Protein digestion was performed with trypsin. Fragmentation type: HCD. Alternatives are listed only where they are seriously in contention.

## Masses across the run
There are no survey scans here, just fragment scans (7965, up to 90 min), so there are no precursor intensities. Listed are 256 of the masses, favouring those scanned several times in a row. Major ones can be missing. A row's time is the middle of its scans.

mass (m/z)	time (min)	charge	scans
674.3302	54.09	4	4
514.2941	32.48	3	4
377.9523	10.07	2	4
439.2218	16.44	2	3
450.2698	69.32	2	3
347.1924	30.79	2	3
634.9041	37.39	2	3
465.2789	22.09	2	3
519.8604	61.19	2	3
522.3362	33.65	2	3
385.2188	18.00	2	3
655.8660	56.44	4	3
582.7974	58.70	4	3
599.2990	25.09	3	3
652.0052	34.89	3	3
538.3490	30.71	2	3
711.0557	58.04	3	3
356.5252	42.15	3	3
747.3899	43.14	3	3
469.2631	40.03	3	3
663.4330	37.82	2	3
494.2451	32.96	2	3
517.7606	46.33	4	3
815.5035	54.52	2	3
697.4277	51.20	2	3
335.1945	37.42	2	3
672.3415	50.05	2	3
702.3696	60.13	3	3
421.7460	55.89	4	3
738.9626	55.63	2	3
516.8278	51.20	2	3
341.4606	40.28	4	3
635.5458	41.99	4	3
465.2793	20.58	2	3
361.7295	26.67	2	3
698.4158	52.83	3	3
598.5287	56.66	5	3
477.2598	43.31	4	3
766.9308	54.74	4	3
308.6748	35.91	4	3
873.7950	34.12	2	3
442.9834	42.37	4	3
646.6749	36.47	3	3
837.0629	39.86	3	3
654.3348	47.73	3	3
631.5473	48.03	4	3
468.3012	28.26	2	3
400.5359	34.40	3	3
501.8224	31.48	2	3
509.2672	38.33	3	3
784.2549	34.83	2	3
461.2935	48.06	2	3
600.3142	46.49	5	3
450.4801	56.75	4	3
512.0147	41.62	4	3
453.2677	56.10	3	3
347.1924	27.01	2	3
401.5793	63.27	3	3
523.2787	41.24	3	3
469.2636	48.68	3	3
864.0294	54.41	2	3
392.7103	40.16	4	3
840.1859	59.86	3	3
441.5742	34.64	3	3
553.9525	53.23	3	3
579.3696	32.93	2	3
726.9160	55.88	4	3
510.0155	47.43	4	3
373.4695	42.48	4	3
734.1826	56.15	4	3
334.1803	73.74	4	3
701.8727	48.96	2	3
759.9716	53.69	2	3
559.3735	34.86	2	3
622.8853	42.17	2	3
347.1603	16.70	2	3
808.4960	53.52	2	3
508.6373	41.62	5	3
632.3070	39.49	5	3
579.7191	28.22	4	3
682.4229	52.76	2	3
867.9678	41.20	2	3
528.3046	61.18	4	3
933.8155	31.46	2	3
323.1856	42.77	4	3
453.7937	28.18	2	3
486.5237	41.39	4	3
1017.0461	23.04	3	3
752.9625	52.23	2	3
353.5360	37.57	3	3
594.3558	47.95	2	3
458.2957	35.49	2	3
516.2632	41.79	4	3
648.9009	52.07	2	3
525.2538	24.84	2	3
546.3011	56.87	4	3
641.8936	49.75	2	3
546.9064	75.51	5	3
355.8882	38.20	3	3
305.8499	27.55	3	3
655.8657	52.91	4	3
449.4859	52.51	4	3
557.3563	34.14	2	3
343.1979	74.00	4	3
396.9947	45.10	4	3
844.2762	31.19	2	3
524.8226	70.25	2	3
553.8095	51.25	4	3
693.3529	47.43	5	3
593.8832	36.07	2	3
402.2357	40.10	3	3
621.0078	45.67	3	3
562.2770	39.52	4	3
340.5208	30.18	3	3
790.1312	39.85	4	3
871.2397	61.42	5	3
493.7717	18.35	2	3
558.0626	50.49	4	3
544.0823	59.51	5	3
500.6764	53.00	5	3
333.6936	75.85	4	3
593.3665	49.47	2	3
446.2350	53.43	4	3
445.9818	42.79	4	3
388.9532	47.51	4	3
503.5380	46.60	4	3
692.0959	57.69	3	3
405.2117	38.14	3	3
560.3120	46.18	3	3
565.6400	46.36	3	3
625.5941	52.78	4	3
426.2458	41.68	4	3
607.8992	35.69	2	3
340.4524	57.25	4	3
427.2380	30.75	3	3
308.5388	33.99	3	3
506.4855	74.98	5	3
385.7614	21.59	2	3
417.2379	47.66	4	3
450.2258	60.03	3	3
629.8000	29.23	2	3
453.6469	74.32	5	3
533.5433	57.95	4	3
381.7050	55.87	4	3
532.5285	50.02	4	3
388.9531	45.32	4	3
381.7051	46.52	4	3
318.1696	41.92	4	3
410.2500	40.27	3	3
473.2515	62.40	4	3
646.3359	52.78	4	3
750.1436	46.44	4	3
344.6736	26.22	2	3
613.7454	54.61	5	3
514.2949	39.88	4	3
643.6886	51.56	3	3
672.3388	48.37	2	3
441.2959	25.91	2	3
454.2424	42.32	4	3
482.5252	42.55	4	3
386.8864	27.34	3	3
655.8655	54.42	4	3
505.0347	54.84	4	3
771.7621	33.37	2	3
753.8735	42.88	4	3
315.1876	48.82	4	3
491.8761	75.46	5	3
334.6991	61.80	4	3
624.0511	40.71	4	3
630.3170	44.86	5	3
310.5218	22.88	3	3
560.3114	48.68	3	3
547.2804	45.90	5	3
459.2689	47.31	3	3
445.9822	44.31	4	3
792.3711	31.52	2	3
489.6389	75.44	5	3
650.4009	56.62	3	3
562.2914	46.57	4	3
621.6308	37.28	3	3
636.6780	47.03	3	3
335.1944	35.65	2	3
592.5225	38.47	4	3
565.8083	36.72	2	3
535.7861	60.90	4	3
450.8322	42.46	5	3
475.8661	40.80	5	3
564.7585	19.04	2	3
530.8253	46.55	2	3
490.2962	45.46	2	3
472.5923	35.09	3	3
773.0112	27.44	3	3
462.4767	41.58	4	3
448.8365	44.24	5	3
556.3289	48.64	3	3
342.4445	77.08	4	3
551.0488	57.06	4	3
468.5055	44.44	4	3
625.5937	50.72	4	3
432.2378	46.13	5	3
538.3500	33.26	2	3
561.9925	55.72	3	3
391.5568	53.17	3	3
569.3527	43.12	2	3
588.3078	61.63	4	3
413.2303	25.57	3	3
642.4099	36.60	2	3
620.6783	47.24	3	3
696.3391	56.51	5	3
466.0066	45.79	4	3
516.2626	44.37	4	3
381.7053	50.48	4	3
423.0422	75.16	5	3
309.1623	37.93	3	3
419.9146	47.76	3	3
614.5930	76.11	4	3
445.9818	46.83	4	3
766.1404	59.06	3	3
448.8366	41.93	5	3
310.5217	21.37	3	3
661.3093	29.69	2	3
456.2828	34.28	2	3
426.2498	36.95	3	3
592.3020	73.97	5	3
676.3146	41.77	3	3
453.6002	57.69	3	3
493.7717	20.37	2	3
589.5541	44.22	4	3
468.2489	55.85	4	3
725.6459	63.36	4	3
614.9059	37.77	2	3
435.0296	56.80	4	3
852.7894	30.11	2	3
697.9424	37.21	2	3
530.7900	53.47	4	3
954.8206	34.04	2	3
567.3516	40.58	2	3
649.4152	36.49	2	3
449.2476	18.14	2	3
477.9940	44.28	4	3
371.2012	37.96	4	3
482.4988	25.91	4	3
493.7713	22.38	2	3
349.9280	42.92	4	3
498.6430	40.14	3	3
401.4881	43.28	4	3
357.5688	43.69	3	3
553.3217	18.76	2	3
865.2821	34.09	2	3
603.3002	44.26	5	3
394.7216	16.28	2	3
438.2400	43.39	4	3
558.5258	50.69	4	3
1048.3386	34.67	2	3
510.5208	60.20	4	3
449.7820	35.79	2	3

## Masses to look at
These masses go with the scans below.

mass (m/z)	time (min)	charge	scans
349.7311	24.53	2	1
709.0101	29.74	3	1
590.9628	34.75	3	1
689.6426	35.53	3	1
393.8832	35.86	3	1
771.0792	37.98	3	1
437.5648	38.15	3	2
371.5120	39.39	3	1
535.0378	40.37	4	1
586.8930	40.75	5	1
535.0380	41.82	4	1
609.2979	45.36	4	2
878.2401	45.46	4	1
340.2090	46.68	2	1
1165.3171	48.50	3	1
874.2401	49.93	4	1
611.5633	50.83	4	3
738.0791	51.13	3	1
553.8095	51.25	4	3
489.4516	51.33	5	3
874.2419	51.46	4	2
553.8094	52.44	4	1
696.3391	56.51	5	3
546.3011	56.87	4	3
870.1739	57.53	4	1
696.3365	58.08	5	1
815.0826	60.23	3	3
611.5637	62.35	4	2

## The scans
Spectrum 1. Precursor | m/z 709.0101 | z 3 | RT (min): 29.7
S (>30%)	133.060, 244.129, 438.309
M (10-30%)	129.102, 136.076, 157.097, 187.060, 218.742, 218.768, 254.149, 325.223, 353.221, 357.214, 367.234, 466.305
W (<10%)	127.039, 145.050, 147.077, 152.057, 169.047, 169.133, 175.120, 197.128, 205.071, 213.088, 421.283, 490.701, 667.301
Leading candidate: no reliable match

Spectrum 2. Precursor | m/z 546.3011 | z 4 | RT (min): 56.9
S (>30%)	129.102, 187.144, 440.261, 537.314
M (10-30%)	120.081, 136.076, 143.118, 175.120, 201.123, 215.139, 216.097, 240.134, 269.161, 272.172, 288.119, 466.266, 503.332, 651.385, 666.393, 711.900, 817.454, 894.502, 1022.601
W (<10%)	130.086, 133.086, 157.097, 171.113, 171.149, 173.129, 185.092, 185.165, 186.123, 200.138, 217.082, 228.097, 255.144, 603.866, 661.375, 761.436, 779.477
Leading candidate: GSTTSQVVTDALKDLYSLKR, probable
Explained peaks: 136.08 imm Y; 894.50 y7; 175.12 y1; 1022.60 y8; 503.33 y4; 288.12 int TDA; 711.90 y12(2+); 666.39 y5; 779.48 y6; 761.44 y13(2+); 661.38 y11(2+); 603.87 y10(2+); 228.10 b3-H2O; 200.14 y3-NH3(2+)

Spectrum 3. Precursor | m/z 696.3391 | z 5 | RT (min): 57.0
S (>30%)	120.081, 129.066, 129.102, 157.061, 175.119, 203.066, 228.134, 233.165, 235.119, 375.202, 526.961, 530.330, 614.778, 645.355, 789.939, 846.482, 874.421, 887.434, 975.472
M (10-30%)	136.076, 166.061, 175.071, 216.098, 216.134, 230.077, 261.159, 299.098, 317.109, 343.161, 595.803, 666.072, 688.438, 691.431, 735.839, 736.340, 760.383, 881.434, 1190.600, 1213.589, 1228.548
Leading candidate: GASDGGIFIPHSGNRFPGYDIESKTNDDELLR, probable
Explained peaks: 975.47 y8; 120.08 imm F; 887.43 y23(3+); 129.07 b2; 228.13 int GGI; 530.33 y4; 175.12 y1; 645.36 y5; 874.42 y7; 375.20 int GGIF; 230.08 int DGG; 595.80 y10(2+); 1190.60 y10; 317.11 int SDGG; 1213.59 y21(2+); 216.10 b3; 760.38 y6; 343.16 int DGGI; 136.08 imm Y

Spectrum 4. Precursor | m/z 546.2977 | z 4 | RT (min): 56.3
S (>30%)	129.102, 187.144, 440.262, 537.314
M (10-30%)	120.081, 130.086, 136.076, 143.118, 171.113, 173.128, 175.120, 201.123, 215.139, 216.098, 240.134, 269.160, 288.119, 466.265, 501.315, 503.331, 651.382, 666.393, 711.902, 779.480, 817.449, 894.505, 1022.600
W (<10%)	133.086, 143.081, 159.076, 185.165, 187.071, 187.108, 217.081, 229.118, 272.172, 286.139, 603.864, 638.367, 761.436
The same precursor as scan 2. Shared peaks include that scan's y4, y5, y6, y7, y8, y10(2+), y12(2+) and y13(2+).
Leading candidate: GSTTSQVVTDALKDLYSLKR, probable
Explained peaks: 136.08 imm Y; 894.51 y7; 175.12 y1; 711.90 y12(2+); 503.33 y4; 288.12 int TDA; 1022.60 y8; 666.39 y5; 779.48 y6; 761.44 y13(2+); 603.86 y10(2+)

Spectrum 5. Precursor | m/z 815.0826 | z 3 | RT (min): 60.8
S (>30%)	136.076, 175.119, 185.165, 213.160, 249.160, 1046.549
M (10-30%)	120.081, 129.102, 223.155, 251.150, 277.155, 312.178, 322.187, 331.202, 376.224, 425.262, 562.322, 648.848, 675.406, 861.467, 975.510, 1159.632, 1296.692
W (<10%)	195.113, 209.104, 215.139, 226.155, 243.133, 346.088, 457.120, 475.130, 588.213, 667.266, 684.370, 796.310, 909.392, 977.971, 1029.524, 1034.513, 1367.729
Leading candidate: VLYLEDDDIAHIANGELHIHR, secure
Explained peaks: 136.08 imm Y; 185.17 a2; 213.16 b2; 249.16 int LY-CO; 1046.55 y9; 175.12 y1; 312.18 y2; 277.16 int LY; 1159.63 y10; 376.22 b3; 562.32 y4; 675.41 y5; 975.51 y8; 425.26 y3; 1296.69 y11; 861.47 y7; 648.85 y11(2+); 322.19 int IAH; 223.16 int HI-CO; 251.15 int HI; 209.10 int AH; 1367.73 y12; 475.13 int EDDD; 243.13 int LE; 346.09 int DDD; 215.14 int LE-CO; 684.37 y12(2+); 977.97 y17(2+); 1029.52 y9-NH3; 1034.51 y18(2+)

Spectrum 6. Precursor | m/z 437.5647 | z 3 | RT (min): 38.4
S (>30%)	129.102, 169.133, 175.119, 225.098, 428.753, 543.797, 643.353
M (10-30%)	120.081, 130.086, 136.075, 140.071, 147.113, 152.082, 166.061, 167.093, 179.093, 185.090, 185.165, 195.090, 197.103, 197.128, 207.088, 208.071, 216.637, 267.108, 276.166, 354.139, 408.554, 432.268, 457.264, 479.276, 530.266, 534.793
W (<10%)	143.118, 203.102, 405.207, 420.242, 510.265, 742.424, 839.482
Leading candidate: SHETPVLDRTR, secure
Explained peaks: 225.10 b2; 175.12 y1; 428.75 y7(2+); 543.80 y9(2+); 169.13 int PV-CO; 643.35 y5-NH3; 197.10 a2; 216.64 y3(2+); 479.28 y8(2+); 534.79 y9-H2O(2+); 197.13 int PV; 530.27 y4-NH3; 432.27 y3; 267.11 int HE; 408.55 y10(3+); 207.09 b2-H2O; 276.17 y2; 354.14 b3; 742.42 y6-NH3; 420.24 y7-NH3(2+)

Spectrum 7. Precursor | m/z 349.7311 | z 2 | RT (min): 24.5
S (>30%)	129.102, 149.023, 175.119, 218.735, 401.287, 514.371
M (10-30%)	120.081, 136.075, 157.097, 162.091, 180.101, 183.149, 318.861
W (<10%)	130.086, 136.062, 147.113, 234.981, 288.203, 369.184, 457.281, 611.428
Leading candidate: none found

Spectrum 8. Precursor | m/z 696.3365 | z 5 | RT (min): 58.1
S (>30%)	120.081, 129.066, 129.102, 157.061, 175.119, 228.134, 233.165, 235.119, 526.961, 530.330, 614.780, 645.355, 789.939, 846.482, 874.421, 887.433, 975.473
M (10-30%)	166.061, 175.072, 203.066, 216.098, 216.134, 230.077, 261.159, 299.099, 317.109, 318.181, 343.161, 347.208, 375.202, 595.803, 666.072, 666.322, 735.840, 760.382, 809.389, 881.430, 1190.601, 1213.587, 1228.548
The same precursor as scan 3. The peaks in common include that scan's y5, y6, y7, y8, y10, y10(2+), y21(2+) and y23(3+).
Leading candidate: GASDGGIFIPHSGNRFPGYDIESKTNDDELLR, probable
Explained peaks: 235.12 int PH; 975.47 y8; 887.43 y23(3+); 120.08 imm F; 129.07 b2; 233.17 int IF-CO; 228.13 int GGI; 530.33 y4; 175.12 y1; 645.36 y5; 874.42 y7; 203.07 int SD; 375.20 int GGIF; 230.08 int ND; 216.13 int SK; 1190.60 y10; 760.38 y6; 317.11 int SDGG; 595.80 y10(2+); 1213.59 y21(2+); 261.16 int IF; 175.07 int SD-CO; 216.10 b3; 809.39 y21(3+); 343.16 int DGGI; 318.18 int GIF

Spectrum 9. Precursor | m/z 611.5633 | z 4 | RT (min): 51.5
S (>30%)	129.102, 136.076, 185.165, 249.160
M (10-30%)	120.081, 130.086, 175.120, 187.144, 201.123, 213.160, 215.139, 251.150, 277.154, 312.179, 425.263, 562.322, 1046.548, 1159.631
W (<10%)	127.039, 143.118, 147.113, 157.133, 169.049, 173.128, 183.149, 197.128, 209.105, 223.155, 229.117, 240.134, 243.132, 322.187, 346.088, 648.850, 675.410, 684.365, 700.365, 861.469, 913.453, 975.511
The same neutral mass as scan 5, at another charge, but 9 min earlier. The peaks in common include scan 5's y4, y5, y7, y8, y9, y10, y11(2+) and y12(2+).
Leading candidate: VLYLEDDDIAHIANGELHIHR, secure
Explained peaks: 136.08 imm Y; 185.17 a2; 249.16 int LY-CO; 175.12 y1; 1046.55 y9; 213.16 b2; 215.14 int LE-CO; 312.18 y2; 201.12 int DI-CO; 562.32 y4; 425.26 y3; 277.15 int LY; 1159.63 y10; 251.15 int HI; 975.51 y8; 223.16 int HI-CO; 209.11 int AH; 322.19 int IAH; 648.85 y11(2+); 675.41 y5; 243.13 int LE; 861.47 y7; 684.37 y12(2+); 229.12 int DI; 346.09 int DDD; 913.45 y16(2+)

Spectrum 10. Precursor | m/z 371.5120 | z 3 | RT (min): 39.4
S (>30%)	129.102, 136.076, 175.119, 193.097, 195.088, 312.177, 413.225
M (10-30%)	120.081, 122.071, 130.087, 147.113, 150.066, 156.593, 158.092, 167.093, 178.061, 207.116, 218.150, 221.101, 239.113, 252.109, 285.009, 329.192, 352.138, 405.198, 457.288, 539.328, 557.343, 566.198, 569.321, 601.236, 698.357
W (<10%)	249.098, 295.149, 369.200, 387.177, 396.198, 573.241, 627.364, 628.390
Leading candidate: GHGYEGVTHR, secure
Explained peaks: 175.12 y1; 413.23 y3; 195.09 b2; 136.08 imm Y; 312.18 y2; 167.09 a2; 252.11 b3; 601.24 b6; 239.11 int TH; 156.59 y2(2+); 158.09 y1-NH3; 207.12 y3(2+); 698.36 y6; 221.10 int TH-H2O; 295.15 y2-NH3; 573.24 a6; 396.20 y3-NH3

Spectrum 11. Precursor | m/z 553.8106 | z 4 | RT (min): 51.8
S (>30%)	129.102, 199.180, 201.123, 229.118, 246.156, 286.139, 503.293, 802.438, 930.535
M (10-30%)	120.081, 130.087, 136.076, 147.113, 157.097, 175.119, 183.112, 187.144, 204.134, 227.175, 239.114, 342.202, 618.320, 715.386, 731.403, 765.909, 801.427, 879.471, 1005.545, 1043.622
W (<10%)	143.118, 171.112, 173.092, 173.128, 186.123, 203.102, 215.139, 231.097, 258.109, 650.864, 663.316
Leading candidate: LLDLGVATEEQLKAIDKEAR, secure
Explained peaks: 129.10 int GV-CO; 201.12 int LD-CO; 199.18 a2; 802.44 y7; 503.29 y4; 229.12 int LD; 286.14 int DLG; 246.16 y2; 930.54 y8; 801.43 y14(2+); 175.12 y1; 342.20 b3; 227.18 b2; 618.32 y5; 731.40 y6; 157.10 int GV; 765.91 y13(2+); 1043.62 y9; 879.47 y16(2+); 715.39 y12(2+); 231.10 int TE; 143.12 int LG-CO; 171.11 int LG; 173.09 int AT; 258.11 int EQ; 650.86 y11(2+); 203.10 int TE-CO

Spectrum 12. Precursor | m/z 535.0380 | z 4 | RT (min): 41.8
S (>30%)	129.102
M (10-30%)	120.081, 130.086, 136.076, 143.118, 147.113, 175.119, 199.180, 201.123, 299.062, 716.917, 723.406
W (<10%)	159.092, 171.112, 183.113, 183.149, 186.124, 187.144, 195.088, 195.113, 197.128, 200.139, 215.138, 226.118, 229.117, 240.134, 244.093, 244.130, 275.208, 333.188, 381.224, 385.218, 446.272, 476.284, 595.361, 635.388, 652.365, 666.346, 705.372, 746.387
Leading candidate: IIDKM[Oxidation]EAAGLVEKVENPHK, uncertain
Explained peaks: 129.10 y1-H2O; 147.11 y1; 199.18 a2; 130.09 y1-NH3; 705.37 y6-H2O; 381.22 y3; 746.39 b6; 652.37 y12-NH3(2+)

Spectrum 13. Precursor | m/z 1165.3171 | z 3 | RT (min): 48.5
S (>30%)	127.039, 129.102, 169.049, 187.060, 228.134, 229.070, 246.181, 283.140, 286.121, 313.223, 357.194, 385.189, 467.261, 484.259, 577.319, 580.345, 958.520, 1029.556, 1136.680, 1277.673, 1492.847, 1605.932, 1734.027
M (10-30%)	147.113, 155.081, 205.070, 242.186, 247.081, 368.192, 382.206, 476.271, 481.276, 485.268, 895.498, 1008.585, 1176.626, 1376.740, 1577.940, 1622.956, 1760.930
Leading candidate: IGGIGTVPVGRVETGVIKPGMVVTFAPANVTTEVK, probable
Explained peaks: 129.10 y1-H2O; 958.52 y9; 385.19 int PGMV; 286.12 int PGM; 1277.67 y12; 1029.56 y10; 580.35 b7-H2O; 1605.93 b17; 228.13 b3; 1734.03 b18; 246.18 y2; 577.32 y5; 1492.85 b16; 484.26 int PGMVV; 283.14 int PAN; 1376.74 y13; 1760.93 y17; 1176.63 y11; 155.08 int PG; 481.28 b6-H2O; 382.21 int PANV; 1577.94 a17; 147.11 y1; 476.27 y4; 242.19 int IK

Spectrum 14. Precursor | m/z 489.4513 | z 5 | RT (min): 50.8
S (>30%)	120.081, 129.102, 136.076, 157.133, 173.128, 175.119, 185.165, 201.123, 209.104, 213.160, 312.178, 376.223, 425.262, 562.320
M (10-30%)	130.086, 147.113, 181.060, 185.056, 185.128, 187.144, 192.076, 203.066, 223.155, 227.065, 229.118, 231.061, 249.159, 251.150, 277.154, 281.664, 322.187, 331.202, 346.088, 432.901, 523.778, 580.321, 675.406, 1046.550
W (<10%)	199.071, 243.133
Same neutral mass as scan 9, in a different charge state. Recurring here: scan 9's b2, y1, y2, y3, y4, y5 and y9.
Leading candidate: VLYLEDDDIAHIANGELHIHR, secure
Explained peaks: 136.08 imm Y; 175.12 y1; 213.16 b2; 425.26 y3; 209.10 int AH; 185.17 a2; 376.22 b3; 562.32 y4; 312.18 y2; 201.12 int DI-CO; 157.13 int IA-CO; 251.15 int HI; 249.16 int LY-CO; 223.16 int HI-CO; 281.66 y4(2+); 322.19 int IAH; 675.41 y5; 523.78 y9(2+); 1046.55 y9; 277.15 int LY; 231.06 int DD; 580.32 y10(2+); 346.09 int DDD; 432.90 y11(3+); 203.07 int DD-CO; 229.12 int DI; 185.13 int IA; 243.13 int LE

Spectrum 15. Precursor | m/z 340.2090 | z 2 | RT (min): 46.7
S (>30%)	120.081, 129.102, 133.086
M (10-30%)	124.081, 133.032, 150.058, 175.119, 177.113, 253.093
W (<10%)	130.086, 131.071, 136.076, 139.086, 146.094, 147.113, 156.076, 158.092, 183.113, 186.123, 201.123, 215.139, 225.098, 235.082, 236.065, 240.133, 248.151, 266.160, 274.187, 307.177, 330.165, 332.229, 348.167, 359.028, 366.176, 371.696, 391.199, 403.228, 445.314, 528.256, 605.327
Leading candidate: unknown

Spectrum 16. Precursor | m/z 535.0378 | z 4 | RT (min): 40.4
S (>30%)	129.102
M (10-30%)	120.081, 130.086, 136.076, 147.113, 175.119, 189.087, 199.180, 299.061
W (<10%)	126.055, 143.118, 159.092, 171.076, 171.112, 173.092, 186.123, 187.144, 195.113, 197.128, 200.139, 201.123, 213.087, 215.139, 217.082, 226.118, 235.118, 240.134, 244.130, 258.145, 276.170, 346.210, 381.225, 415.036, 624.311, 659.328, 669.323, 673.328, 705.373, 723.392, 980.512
Leading candidate: IIDKM[Oxidation]EAAGLVEKVENPHK, probable
Explained peaks: 129.10 y1-H2O; 147.11 y1; 130.09 y1-NH3; 199.18 a2; 723.39 y6; 381.23 y3; 624.31 y5; 705.37 y6-H2O; 980.51 y8

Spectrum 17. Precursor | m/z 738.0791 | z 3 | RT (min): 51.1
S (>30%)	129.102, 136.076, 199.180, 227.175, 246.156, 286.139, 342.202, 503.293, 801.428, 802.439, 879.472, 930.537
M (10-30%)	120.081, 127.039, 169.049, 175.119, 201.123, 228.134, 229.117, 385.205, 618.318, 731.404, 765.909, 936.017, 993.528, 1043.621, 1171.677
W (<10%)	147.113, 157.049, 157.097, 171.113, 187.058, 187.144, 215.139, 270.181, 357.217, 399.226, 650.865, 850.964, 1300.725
The same neutral mass as scan 11, in a different charge state. The peaks in common include scan 11's y6, y7, y8, y9, y11(2+), y13(2+), y14(2+) and y16(2+).
Leading candidate: LLDLGVATEEQLKAIDKEAR, secure
Explained peaks: 199.18 a2; 129.10 int GV-CO; 342.20 b3; 503.29 y4; 802.44 y7; 246.16 y2; 227.18 b2; 286.14 int DLG; 930.54 y8; 801.43 y14(2+); 879.47 y16(2+); 175.12 y1; 201.12 int LD-CO; 229.12 int LD; 618.32 y5; 731.40 y6; 1043.62 y9; 765.91 y13(2+); 993.53 y18(2+); 385.21 int DLGV; 936.02 y17(2+); 228.13 int GVA; 1171.68 y10; 850.96 y15(2+); 1300.73 y11; 171.11 int LG; 399.23 int LDLG; 157.10 int GV; 650.87 y11(2+); 270.18 int LGV

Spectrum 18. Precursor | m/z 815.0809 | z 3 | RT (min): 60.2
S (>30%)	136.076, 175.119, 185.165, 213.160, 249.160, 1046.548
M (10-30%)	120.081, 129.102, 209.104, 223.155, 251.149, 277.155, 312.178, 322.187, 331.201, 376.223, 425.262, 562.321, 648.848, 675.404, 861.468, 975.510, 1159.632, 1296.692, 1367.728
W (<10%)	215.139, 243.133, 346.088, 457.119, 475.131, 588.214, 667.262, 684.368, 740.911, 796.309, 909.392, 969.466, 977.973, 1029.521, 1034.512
The same neutral mass as scan 14, in a different charge state, but 9 min later. Shared peaks include scan 14's b2, b3, y1, y2, y3, y4, y5 and y9.
Leading candidate: VLYLEDDDIAHIANGELHIHR, secure
Explained peaks: 136.08 imm Y; 185.17 a2; 213.16 b2; 1046.55 y9; 249.16 int LY-CO; 175.12 y1; 1159.63 y10; 277.16 int LY; 312.18 y2; 376.22 b3; 975.51 y8; 1296.69 y11; 675.40 y5; 562.32 y4; 425.26 y3; 861.47 y7; 322.19 int IAH; 648.85 y11(2+); 1367.73 y12; 209.10 int AH; 251.15 int HI; 223.16 int HI-CO; 346.09 int DDD; 475.13 int EDDD; 243.13 int LE; 1029.52 y9-NH3; 684.37 y12(2+); 977.97 y17(2+); 1034.51 y18(2+); 969.47 y17-NH3(2+); 215.14 int LE-CO; 740.91 y13(2+)

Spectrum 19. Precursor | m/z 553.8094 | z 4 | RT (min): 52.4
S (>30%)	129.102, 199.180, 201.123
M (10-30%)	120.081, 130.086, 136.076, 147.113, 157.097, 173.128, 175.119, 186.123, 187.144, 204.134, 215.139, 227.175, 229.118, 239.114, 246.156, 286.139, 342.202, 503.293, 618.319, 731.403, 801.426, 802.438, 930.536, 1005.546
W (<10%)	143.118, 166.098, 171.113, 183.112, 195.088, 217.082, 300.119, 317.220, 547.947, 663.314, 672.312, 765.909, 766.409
Same precursor as scan 11. Recurring here: that scan's y2, y4, y5, y6, y7, y8, y13(2+) and y14(2+).
Leading candidate: LLDLGVATEEQLKAIDKEAR, secure
Explained peaks: 199.18 a2; 802.44 y7; 503.29 y4; 286.14 int DLG; 175.12 y1; 246.16 y2; 930.54 y8; 801.43 y14(2+); 342.20 b3; 227.18 b2; 731.40 y6; 618.32 y5; 766.41 y13(2+)+i; 765.91 y13(2+)

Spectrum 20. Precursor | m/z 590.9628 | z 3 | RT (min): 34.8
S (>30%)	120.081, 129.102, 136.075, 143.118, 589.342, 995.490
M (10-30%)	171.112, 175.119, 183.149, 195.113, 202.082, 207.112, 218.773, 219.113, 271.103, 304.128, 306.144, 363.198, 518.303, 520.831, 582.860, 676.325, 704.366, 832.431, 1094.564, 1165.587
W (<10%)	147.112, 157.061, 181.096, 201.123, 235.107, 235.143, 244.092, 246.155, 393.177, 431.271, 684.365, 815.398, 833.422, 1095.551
Leading candidate: GINSSFAVYQDASGKAR, secure
Explained peaks: 143.12 a2; 136.08 imm Y; 995.49 y9; 120.08 imm F; 589.34 y6; 704.37 y7; 832.43 y8; 171.11 b2; 175.12 y1; 202.08 int NS; 1094.56 y10; 219.11 int FA; 306.14 int SFA; 207.11 int SF-CO; 518.30 y5; 1165.59 y11; 431.27 y4; 235.11 int SF; 246.16 y2; 244.09 int QD; 815.40 y8-NH3; 393.18 int SSFA

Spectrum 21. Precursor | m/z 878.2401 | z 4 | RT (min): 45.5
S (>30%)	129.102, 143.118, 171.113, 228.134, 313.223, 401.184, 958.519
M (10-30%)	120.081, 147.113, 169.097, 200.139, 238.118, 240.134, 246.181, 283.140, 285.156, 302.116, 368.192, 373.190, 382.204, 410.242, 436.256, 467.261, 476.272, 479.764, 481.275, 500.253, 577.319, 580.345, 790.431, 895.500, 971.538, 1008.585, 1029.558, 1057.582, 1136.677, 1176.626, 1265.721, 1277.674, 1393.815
Against scan 13, the neutral mass is about 16.00 Da heavier. Recurring here: scan 13's y1, y2, y4, y5, y9, y10, y11 and y12.
Leading candidate: IGGIGTVPVGRVETGVIKPGM[Oxidation]VVTFAPANVTTEVK, probable
Explained peaks: 228.13 b3; 958.52 y9; 129.10 y1-H2O; 143.12 a2; 171.11 b2; 401.18 int PGM[Oxidation]V; 1277.67 y12; 1029.56 y10; 302.12 int PGM[Oxidation]; 283.14 int PAN; 200.14 a3; 246.18 y2; 577.32 y5; 120.08 imm F; 500.25 int PGM[Oxidation]VV; 580.35 b7-H2O; 1176.63 y11; 147.11 y1; 285.16 int ANV; 240.13 int APA; 476.27 y4; 479.76 y9(2+); 481.28 b6-H2O; 169.10 int AP; 790.43 y7; 971.54 y28(3+)

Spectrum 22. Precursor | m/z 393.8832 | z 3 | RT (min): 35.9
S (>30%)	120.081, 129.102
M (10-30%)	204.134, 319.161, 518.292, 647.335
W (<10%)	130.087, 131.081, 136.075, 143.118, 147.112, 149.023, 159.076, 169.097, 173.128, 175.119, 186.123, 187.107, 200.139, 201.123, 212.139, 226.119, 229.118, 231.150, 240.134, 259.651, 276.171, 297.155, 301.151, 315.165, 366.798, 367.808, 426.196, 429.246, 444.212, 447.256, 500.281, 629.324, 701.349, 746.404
Leading candidate: FKGTVEAKDGK, secure
Explained peaks: 129.10 y1-H2O; 120.08 imm F; 204.13 y2; 319.16 y3; 518.29 y5; 647.34 y6; 315.17 y6-H2O(2+); 147.11 y1; 629.32 y6-H2O; 447.26 y4; 130.09 y1-NH3; 201.12 int TV; 186.12 y2-H2O; 200.14 int AK; 173.13 int TV-CO; 131.08 int GT-CO; 159.08 int GT; 746.40 y7; 229.12 int VE; 429.25 y4-H2O; 301.15 y3-H2O; 276.17 b2; 187.11 y2-NH3; 500.28 y5-H2O; 259.65 y5(2+)

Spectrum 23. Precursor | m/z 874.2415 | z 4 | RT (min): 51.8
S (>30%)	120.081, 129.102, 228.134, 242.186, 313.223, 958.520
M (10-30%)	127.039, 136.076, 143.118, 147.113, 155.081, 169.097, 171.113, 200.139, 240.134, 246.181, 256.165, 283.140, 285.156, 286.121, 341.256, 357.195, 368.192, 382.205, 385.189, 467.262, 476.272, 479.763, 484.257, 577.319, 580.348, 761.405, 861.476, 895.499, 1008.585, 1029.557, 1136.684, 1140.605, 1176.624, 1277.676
The same neutral mass as scan 13, in a different charge state, but 3 min later. The peaks in common include scan 13's y1, y2, y4, y5, y9, y10, y11 and y12.
Leading candidate: IGGIGTVPVGRVETGVIKPGMVVTFAPANVTTEVK, probable
Explained peaks: 129.10 y1-H2O; 958.52 y9; 228.13 b3; 242.19 int IK; 120.08 imm F; 385.19 int PGMV; 171.11 b2; 143.12 a2; 341.26 int VIK; 286.12 int PGM; 283.14 int PAN; 577.32 y5; 1029.56 y10; 147.11 y1; 484.26 int PGMVV; 200.14 a3; 580.35 b7-H2O; 240.13 int APA; 246.18 y2; 155.08 int PG; 1277.68 y12; 861.48 y8; 382.21 int PANV; 479.76 y9(2+); 1176.62 y11; 169.10 int AP; 476.27 y4; 285.16 int ANV

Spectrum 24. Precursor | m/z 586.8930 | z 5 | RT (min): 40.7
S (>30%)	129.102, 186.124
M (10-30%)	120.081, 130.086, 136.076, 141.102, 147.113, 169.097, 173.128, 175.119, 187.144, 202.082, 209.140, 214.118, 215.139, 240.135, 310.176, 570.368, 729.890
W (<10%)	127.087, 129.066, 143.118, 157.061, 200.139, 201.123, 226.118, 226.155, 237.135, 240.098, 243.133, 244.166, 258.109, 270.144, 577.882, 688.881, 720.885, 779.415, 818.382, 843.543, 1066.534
Leading candidate: NVSNLEQELSDKEQLHEELQEKYK, uncertain
Explained peaks: 129.10 y1-H2O; 186.12 a2; 136.08 imm Y; 147.11 y1; 130.09 y1-NH3; 214.12 b2; 310.18 y2; 1066.53 y8

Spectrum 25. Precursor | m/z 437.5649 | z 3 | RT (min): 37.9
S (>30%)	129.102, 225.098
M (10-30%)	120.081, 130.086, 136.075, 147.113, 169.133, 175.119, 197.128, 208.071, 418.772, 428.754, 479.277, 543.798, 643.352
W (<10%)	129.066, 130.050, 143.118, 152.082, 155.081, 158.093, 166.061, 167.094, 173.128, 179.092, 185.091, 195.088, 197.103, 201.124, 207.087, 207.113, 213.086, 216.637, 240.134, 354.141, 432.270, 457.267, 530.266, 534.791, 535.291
Same precursor as scan 6. Recurring here: scan 6's b2, b3, y1, y3, y3(2+), y7(2+), y8(2+) and y9(2+).
Leading candidate: SHETPVLDRTR, secure
Explained peaks: 225.10 b2; 175.12 y1; 428.75 y7(2+); 643.35 y5-NH3; 479.28 y8(2+); 543.80 y9(2+); 216.64 y3(2+); 197.10 a2; 432.27 y3; 530.27 y4-NH3; 535.29 y9-H2O(2+)+i; 534.79 y9-H2O(2+); 354.14 b3; 207.09 b2-H2O; 158.09 y1-NH3

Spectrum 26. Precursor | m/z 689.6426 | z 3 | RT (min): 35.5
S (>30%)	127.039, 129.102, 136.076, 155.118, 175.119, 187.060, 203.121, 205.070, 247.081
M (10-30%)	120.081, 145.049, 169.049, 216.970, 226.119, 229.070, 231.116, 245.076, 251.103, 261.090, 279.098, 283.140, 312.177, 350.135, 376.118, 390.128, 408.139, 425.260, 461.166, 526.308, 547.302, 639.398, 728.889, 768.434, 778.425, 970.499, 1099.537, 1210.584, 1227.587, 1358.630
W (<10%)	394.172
Leading candidate: VMEDYAMQESDELTLHR, secure
Explained peaks: 203.12 a2; 136.08 imm Y; 175.12 y1; 970.50 y8; 1099.54 y9; 526.31 y4; 312.18 y2; 768.43 y6; 231.12 b2; 376.12 int MED; 390.13 int EDY-H2O; 408.14 int EDY; 639.40 y5; 425.26 y3; 350.14 int DYA; 1227.59 y10; 1358.63 y11

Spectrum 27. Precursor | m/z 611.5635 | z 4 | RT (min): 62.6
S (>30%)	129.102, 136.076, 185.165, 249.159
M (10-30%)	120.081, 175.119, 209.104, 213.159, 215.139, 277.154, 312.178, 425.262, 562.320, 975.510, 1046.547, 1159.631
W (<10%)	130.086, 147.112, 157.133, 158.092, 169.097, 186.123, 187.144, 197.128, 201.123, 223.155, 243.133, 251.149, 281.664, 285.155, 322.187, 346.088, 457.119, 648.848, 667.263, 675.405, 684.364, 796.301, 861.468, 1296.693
The same precursor as scan 9, but 11 min later. Recurring here: scan 9's y4, y5, y7, y8, y9, y10, y11(2+) and y12(2+).
Leading candidate: VLYLEDDDIAHIANGELHIHR, secure
Explained peaks: 136.08 imm Y; 249.16 int LY-CO; 185.17 a2; 213.16 b2; 1046.55 y9; 175.12 y1; 277.15 int LY; 312.18 y2; 425.26 y3; 215.14 int LE-CO; 562.32 y4; 1159.63 y10; 209.10 int AH; 975.51 y8; 322.19 int IAH; 251.15 int HI; 223.16 int HI-CO; 675.41 y5; 648.85 y11(2+); 861.47 y7; 243.13 int LE; 346.09 int DDD; 281.66 y4(2+); 684.36 y12(2+); 158.09 y1-NH3; 1296.69 y11

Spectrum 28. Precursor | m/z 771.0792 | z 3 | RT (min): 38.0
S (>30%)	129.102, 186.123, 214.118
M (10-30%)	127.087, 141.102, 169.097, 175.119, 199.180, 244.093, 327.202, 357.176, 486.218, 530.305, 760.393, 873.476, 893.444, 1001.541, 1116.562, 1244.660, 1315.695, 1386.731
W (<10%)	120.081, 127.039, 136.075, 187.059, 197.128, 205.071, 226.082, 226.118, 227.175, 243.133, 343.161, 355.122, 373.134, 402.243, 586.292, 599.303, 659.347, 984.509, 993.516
Leading candidate: NVILENEIAAKDQLTEQVQR, secure
Explained peaks: 186.12 a2; 214.12 b2; 1116.56 y9; 327.20 b3; 244.09 int EN; 760.39 y6; 175.12 y1; 1386.73 y12; 357.18 int LEN; 1315.70 y11; 1001.54 y8; 1244.66 y10; 199.18 int IL-CO; 530.31 y4; 873.48 y7; 486.22 int LENE; 373.13 int ENE; 227.18 int IL; 659.35 y5; 226.08 int EN-H2O; 984.51 y8-NH3; 243.13 int LE; 355.12 int ENE-H2O; 402.24 y3

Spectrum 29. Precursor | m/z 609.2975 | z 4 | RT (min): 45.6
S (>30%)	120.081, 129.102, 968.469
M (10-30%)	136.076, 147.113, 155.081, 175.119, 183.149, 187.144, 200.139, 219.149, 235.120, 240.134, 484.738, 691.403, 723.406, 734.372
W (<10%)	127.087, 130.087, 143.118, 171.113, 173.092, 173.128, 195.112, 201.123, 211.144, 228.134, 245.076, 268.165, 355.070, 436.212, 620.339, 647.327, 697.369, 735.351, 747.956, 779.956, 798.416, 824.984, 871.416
Leading candidate: KFSLSGANAEEDEEKTYLM[Oxidation]VR as its M+1 isotope, uncertain
Explained peaks: 120.08 imm F; 136.08 imm Y; 175.12 y1; 798.42 y6; 697.37 y5; 620.34 b6

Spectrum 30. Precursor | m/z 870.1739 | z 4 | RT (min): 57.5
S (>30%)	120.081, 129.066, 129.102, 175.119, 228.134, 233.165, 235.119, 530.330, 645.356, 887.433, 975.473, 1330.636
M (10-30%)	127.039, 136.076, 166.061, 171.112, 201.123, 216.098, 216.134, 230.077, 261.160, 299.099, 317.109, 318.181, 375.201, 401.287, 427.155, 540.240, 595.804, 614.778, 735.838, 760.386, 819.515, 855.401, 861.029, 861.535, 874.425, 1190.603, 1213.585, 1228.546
The same neutral mass as scan 3, in a different charge state. The peaks in common include that scan's y5, y6, y7, y8, y10, y10(2+), y21(2+) and y23(3+).
Leading candidate: GASDGGIFIPHSGNRFPGYDIESKTNDDELLR, probable
Explained peaks: 235.12 int PH; 975.47 y8; 120.08 imm F; 887.43 y23(3+); 530.33 y4; 175.12 y1; 645.36 y5; 129.07 b2; 233.17 int IF-CO; 1330.64 y23(2+); 228.13 int GGI; 874.43 y7; 216.13 int SK; 136.08 imm Y; 1190.60 y10; 595.80 y10(2+); 261.16 int IF; 375.20 int GGIF; 1213.59 y21(2+); 216.10 b3; 540.24 b7-H2O; 230.08 int ND; 427.16 b6-H2O; 401.29 y3; 317.11 int SDGG; 318.18 int GIF; 760.39 y6; 171.11 int GI

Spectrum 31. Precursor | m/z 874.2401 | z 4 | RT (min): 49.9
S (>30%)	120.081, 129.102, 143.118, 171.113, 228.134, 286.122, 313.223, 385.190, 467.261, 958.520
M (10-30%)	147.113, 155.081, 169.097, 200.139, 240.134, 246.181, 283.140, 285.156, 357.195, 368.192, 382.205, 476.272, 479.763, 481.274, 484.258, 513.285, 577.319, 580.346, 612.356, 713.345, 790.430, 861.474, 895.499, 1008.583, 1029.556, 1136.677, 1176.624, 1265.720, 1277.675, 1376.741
Same neutral mass as scan 13, at another charge. Shared peaks include scan 13's y2, y4, y5, y9, y10, y11, y12 and y13.
Leading candidate: IGGIGTVPVGRVETGVIKPGMVVTFAPANVTTEVK, probable
Explained peaks: 958.52 y9; 228.13 b3; 129.10 y1-H2O; 385.19 int PGMV; 143.12 a2; 120.08 imm F; 171.11 b2; 286.12 int PGM; 577.32 y5; 484.26 int PGMVV; 1029.56 y10; 479.76 y9(2+); 283.14 int PAN; 200.14 a3; 246.18 y2; 580.35 b7-H2O; 1277.68 y12; 861.47 y8; 1176.62 y11; 790.43 y7; 285.16 int ANV; 155.08 int PG; 476.27 y4; 147.11 y1; 240.13 int APA; 169.10 int AP; 481.27 b6-H2O; 1376.74 y13

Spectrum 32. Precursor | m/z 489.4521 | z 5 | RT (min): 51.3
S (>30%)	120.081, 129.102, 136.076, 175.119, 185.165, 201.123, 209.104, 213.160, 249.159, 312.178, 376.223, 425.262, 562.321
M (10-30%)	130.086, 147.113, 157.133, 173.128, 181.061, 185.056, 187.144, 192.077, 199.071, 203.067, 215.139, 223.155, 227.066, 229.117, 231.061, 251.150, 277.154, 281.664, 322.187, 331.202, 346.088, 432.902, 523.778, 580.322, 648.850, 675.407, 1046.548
Same neutral mass as scan 9, at another charge and at about the same time. Shared peaks include scan 9's b2, y1, y2, y3, y4, y5, y9 and y11(2+).
Leading candidate: VLYLEDDDIAHIANGELHIHR, secure
Explained peaks: 136.08 imm Y; 175.12 y1; 213.16 b2; 425.26 y3; 209.10 int AH; 185.17 a2; 562.32 y4; 376.22 b3; 312.18 y2; 201.12 int DI-CO; 249.16 int LY-CO; 251.15 int HI; 223.16 int HI-CO; 322.19 int IAH; 281.66 y4(2+); 1046.55 y9; 277.15 int LY; 523.78 y9(2+); 675.41 y5; 580.32 y10(2+); 346.09 int DDD; 231.06 int DD; 432.90 y11(3+); 229.12 int DI; 648.85 y11(2+); 203.07 int DD-CO

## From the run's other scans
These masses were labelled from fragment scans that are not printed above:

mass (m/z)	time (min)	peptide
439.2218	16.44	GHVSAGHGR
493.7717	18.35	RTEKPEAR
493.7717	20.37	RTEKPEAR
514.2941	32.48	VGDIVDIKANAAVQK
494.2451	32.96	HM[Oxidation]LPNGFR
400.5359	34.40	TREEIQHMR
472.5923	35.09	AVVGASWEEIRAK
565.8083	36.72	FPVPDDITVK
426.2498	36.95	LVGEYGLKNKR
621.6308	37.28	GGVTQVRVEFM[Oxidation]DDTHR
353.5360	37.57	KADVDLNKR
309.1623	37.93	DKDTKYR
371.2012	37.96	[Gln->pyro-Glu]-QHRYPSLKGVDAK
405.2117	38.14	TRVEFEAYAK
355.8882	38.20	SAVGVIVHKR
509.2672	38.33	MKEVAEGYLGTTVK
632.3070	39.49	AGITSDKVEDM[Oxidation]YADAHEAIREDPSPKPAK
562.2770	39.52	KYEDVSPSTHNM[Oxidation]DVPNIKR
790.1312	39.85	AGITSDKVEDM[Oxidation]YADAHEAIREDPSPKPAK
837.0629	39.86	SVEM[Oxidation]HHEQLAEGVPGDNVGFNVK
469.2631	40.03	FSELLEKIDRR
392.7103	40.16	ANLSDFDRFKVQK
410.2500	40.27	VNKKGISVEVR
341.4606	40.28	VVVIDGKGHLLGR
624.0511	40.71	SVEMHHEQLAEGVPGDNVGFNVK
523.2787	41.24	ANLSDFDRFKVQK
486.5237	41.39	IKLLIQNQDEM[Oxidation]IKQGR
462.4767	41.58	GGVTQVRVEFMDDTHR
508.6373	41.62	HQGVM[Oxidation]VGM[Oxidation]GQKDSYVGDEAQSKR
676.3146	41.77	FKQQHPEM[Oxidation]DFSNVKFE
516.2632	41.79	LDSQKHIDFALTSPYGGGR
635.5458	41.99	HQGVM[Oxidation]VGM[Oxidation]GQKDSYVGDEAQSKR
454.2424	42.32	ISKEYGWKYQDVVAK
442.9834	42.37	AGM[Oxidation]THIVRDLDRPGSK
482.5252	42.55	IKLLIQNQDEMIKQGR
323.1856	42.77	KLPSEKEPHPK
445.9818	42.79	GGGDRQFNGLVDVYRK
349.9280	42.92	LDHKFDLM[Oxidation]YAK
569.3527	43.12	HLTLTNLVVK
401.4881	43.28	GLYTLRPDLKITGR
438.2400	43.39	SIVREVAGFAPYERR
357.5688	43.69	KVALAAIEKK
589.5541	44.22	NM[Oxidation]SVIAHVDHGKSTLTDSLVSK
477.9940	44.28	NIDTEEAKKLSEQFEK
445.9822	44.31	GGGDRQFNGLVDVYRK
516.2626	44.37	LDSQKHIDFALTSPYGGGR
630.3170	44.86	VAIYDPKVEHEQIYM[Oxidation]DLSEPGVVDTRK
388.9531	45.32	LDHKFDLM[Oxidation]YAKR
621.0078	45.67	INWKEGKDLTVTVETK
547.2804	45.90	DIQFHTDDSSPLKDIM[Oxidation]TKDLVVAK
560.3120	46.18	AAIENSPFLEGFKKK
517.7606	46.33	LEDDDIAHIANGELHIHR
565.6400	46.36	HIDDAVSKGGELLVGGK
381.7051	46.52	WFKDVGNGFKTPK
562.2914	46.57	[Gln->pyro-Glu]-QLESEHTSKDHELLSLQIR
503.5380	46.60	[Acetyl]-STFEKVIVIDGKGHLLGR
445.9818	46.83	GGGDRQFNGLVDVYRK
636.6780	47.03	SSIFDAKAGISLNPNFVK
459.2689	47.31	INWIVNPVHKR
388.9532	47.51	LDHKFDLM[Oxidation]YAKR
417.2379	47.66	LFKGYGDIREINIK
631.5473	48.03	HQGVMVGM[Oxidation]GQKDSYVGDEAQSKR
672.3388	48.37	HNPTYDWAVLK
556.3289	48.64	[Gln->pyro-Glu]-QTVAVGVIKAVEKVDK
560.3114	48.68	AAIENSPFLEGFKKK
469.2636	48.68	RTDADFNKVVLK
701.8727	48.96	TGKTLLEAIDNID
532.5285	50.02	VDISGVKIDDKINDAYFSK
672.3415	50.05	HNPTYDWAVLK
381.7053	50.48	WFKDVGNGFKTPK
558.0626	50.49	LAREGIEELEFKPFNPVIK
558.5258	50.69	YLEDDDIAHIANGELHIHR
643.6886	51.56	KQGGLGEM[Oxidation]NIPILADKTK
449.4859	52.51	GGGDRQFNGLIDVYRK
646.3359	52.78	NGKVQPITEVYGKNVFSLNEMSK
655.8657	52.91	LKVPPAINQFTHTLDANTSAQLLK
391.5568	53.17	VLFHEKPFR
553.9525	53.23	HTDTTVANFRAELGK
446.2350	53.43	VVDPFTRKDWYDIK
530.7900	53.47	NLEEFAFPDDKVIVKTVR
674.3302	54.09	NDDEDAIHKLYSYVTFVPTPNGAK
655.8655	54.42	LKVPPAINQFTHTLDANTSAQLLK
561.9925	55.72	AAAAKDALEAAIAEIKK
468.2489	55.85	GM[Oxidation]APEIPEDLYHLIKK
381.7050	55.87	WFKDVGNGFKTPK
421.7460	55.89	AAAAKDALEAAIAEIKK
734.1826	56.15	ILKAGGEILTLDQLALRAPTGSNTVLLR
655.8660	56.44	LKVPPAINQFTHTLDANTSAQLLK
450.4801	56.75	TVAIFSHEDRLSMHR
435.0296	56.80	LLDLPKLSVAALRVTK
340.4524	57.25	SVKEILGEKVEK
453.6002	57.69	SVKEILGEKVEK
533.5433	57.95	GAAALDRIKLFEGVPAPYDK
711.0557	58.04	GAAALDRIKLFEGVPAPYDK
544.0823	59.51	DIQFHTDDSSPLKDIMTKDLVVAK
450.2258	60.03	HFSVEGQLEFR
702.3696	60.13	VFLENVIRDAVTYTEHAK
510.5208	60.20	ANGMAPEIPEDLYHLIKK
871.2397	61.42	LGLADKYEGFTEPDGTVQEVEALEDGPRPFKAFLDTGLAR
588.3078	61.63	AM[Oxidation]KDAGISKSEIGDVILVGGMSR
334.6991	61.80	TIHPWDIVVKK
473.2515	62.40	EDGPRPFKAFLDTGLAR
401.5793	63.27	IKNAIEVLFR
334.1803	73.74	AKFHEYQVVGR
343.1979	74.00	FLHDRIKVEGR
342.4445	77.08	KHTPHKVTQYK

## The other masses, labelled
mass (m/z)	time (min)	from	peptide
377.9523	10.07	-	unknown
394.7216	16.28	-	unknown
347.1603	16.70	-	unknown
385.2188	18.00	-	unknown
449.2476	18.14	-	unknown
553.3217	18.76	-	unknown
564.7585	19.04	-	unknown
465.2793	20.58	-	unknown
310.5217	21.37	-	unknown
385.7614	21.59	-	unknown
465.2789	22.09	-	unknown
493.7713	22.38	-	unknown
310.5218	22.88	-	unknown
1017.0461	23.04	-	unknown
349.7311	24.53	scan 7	unknown
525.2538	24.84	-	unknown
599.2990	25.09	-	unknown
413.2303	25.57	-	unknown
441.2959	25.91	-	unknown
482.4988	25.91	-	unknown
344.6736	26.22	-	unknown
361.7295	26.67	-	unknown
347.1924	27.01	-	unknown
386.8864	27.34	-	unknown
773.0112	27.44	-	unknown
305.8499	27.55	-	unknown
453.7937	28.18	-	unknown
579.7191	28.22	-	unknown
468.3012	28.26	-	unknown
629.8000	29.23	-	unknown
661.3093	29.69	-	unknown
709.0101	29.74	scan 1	unknown
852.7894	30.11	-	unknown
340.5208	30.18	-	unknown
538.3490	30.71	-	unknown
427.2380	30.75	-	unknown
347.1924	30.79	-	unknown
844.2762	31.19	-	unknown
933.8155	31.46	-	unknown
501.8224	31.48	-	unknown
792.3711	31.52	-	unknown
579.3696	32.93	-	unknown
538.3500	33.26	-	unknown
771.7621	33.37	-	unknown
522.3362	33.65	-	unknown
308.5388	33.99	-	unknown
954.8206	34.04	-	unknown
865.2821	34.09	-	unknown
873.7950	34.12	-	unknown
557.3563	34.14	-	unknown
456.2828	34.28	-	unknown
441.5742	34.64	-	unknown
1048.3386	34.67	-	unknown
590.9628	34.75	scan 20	GINSSFAVYQDASGKAR
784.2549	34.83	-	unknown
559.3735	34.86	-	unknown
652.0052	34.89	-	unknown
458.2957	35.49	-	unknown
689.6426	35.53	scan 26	VMEDYAMQESDELTLHR
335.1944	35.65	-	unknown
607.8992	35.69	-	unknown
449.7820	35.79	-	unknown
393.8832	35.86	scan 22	FKGTVEAKDGK
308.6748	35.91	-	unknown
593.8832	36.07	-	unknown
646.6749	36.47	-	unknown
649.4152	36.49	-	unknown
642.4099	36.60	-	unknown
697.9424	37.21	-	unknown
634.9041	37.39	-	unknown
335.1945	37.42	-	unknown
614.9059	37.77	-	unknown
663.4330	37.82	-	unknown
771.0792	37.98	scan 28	NVILENEIAAKDQLTEQVQR
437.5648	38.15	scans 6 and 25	SHETPVLDRTR
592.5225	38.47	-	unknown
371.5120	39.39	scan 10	GHGYEGVTHR
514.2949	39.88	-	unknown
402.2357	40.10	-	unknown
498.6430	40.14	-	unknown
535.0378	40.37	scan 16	IIDKM[Oxidation]EAAGLVEKVENPHK
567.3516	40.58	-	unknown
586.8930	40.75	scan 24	NVSNLEQELSDKEQLHEELQEKYK (uncertain)
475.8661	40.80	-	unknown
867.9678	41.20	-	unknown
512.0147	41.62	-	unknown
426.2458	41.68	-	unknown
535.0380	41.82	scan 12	IIDKM[Oxidation]EAAGLVEKVENPHK (uncertain)
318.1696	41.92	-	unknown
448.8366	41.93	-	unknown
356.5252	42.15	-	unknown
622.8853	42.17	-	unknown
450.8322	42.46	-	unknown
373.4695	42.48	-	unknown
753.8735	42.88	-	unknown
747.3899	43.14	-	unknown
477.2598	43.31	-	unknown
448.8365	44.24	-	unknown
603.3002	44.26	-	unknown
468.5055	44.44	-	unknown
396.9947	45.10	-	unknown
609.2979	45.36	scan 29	KFSLSGANAEEDEEKTYLM[Oxidation]VR as its M+1 isotope (uncertain)
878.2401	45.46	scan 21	IGGIGTVPVGRVETGVIKPGM[Oxidation]VVTFAPANVTTEVK
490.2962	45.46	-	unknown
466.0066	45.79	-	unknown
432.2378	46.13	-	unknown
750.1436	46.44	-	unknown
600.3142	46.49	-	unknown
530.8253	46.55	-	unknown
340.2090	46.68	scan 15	unknown
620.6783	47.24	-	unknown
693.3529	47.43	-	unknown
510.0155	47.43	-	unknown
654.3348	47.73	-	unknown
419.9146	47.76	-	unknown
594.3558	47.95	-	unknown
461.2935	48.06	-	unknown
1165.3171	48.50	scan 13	IGGIGTVPVGRVETGVIKPGMVVTFAPANVTTEVK
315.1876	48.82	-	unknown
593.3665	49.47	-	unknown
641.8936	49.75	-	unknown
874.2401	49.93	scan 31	IGGIGTVPVGRVETGVIKPGMVVTFAPANVTTEVK
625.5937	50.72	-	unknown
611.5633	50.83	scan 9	VLYLEDDDIAHIANGELHIHR
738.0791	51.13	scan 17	LLDLGVATEEQLKAIDKEAR
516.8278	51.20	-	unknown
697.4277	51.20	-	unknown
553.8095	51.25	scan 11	LLDLGVATEEQLKAIDKEAR
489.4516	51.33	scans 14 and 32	VLYLEDDDIAHIANGELHIHR
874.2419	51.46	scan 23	IGGIGTVPVGRVETGVIKPGMVVTFAPANVTTEVK
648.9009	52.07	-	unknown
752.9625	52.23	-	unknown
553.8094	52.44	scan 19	LLDLGVATEEQLKAIDKEAR
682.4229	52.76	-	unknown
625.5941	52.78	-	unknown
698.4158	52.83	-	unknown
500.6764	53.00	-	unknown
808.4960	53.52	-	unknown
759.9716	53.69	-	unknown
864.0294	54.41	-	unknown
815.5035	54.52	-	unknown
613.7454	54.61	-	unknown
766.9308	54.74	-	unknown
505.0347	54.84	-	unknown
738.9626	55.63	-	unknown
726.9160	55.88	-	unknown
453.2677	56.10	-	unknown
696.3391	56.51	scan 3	GASDGGIFIPHSGNRFPGYDIESKTNDDELLR
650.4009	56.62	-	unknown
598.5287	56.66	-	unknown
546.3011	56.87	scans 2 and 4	GSTTSQVVTDALKDLYSLKR
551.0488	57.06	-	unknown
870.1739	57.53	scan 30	GASDGGIFIPHSGNRFPGYDIESKTNDDELLR
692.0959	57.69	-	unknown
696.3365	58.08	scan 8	GASDGGIFIPHSGNRFPGYDIESKTNDDELLR
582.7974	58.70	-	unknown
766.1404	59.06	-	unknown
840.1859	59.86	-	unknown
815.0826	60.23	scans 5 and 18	VLYLEDDDIAHIANGELHIHR
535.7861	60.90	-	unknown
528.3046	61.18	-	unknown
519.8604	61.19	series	probably an ethoxylated polymer, one of a series 44.026 Da apart in neutral mass
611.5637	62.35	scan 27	VLYLEDDDIAHIANGELHIHR
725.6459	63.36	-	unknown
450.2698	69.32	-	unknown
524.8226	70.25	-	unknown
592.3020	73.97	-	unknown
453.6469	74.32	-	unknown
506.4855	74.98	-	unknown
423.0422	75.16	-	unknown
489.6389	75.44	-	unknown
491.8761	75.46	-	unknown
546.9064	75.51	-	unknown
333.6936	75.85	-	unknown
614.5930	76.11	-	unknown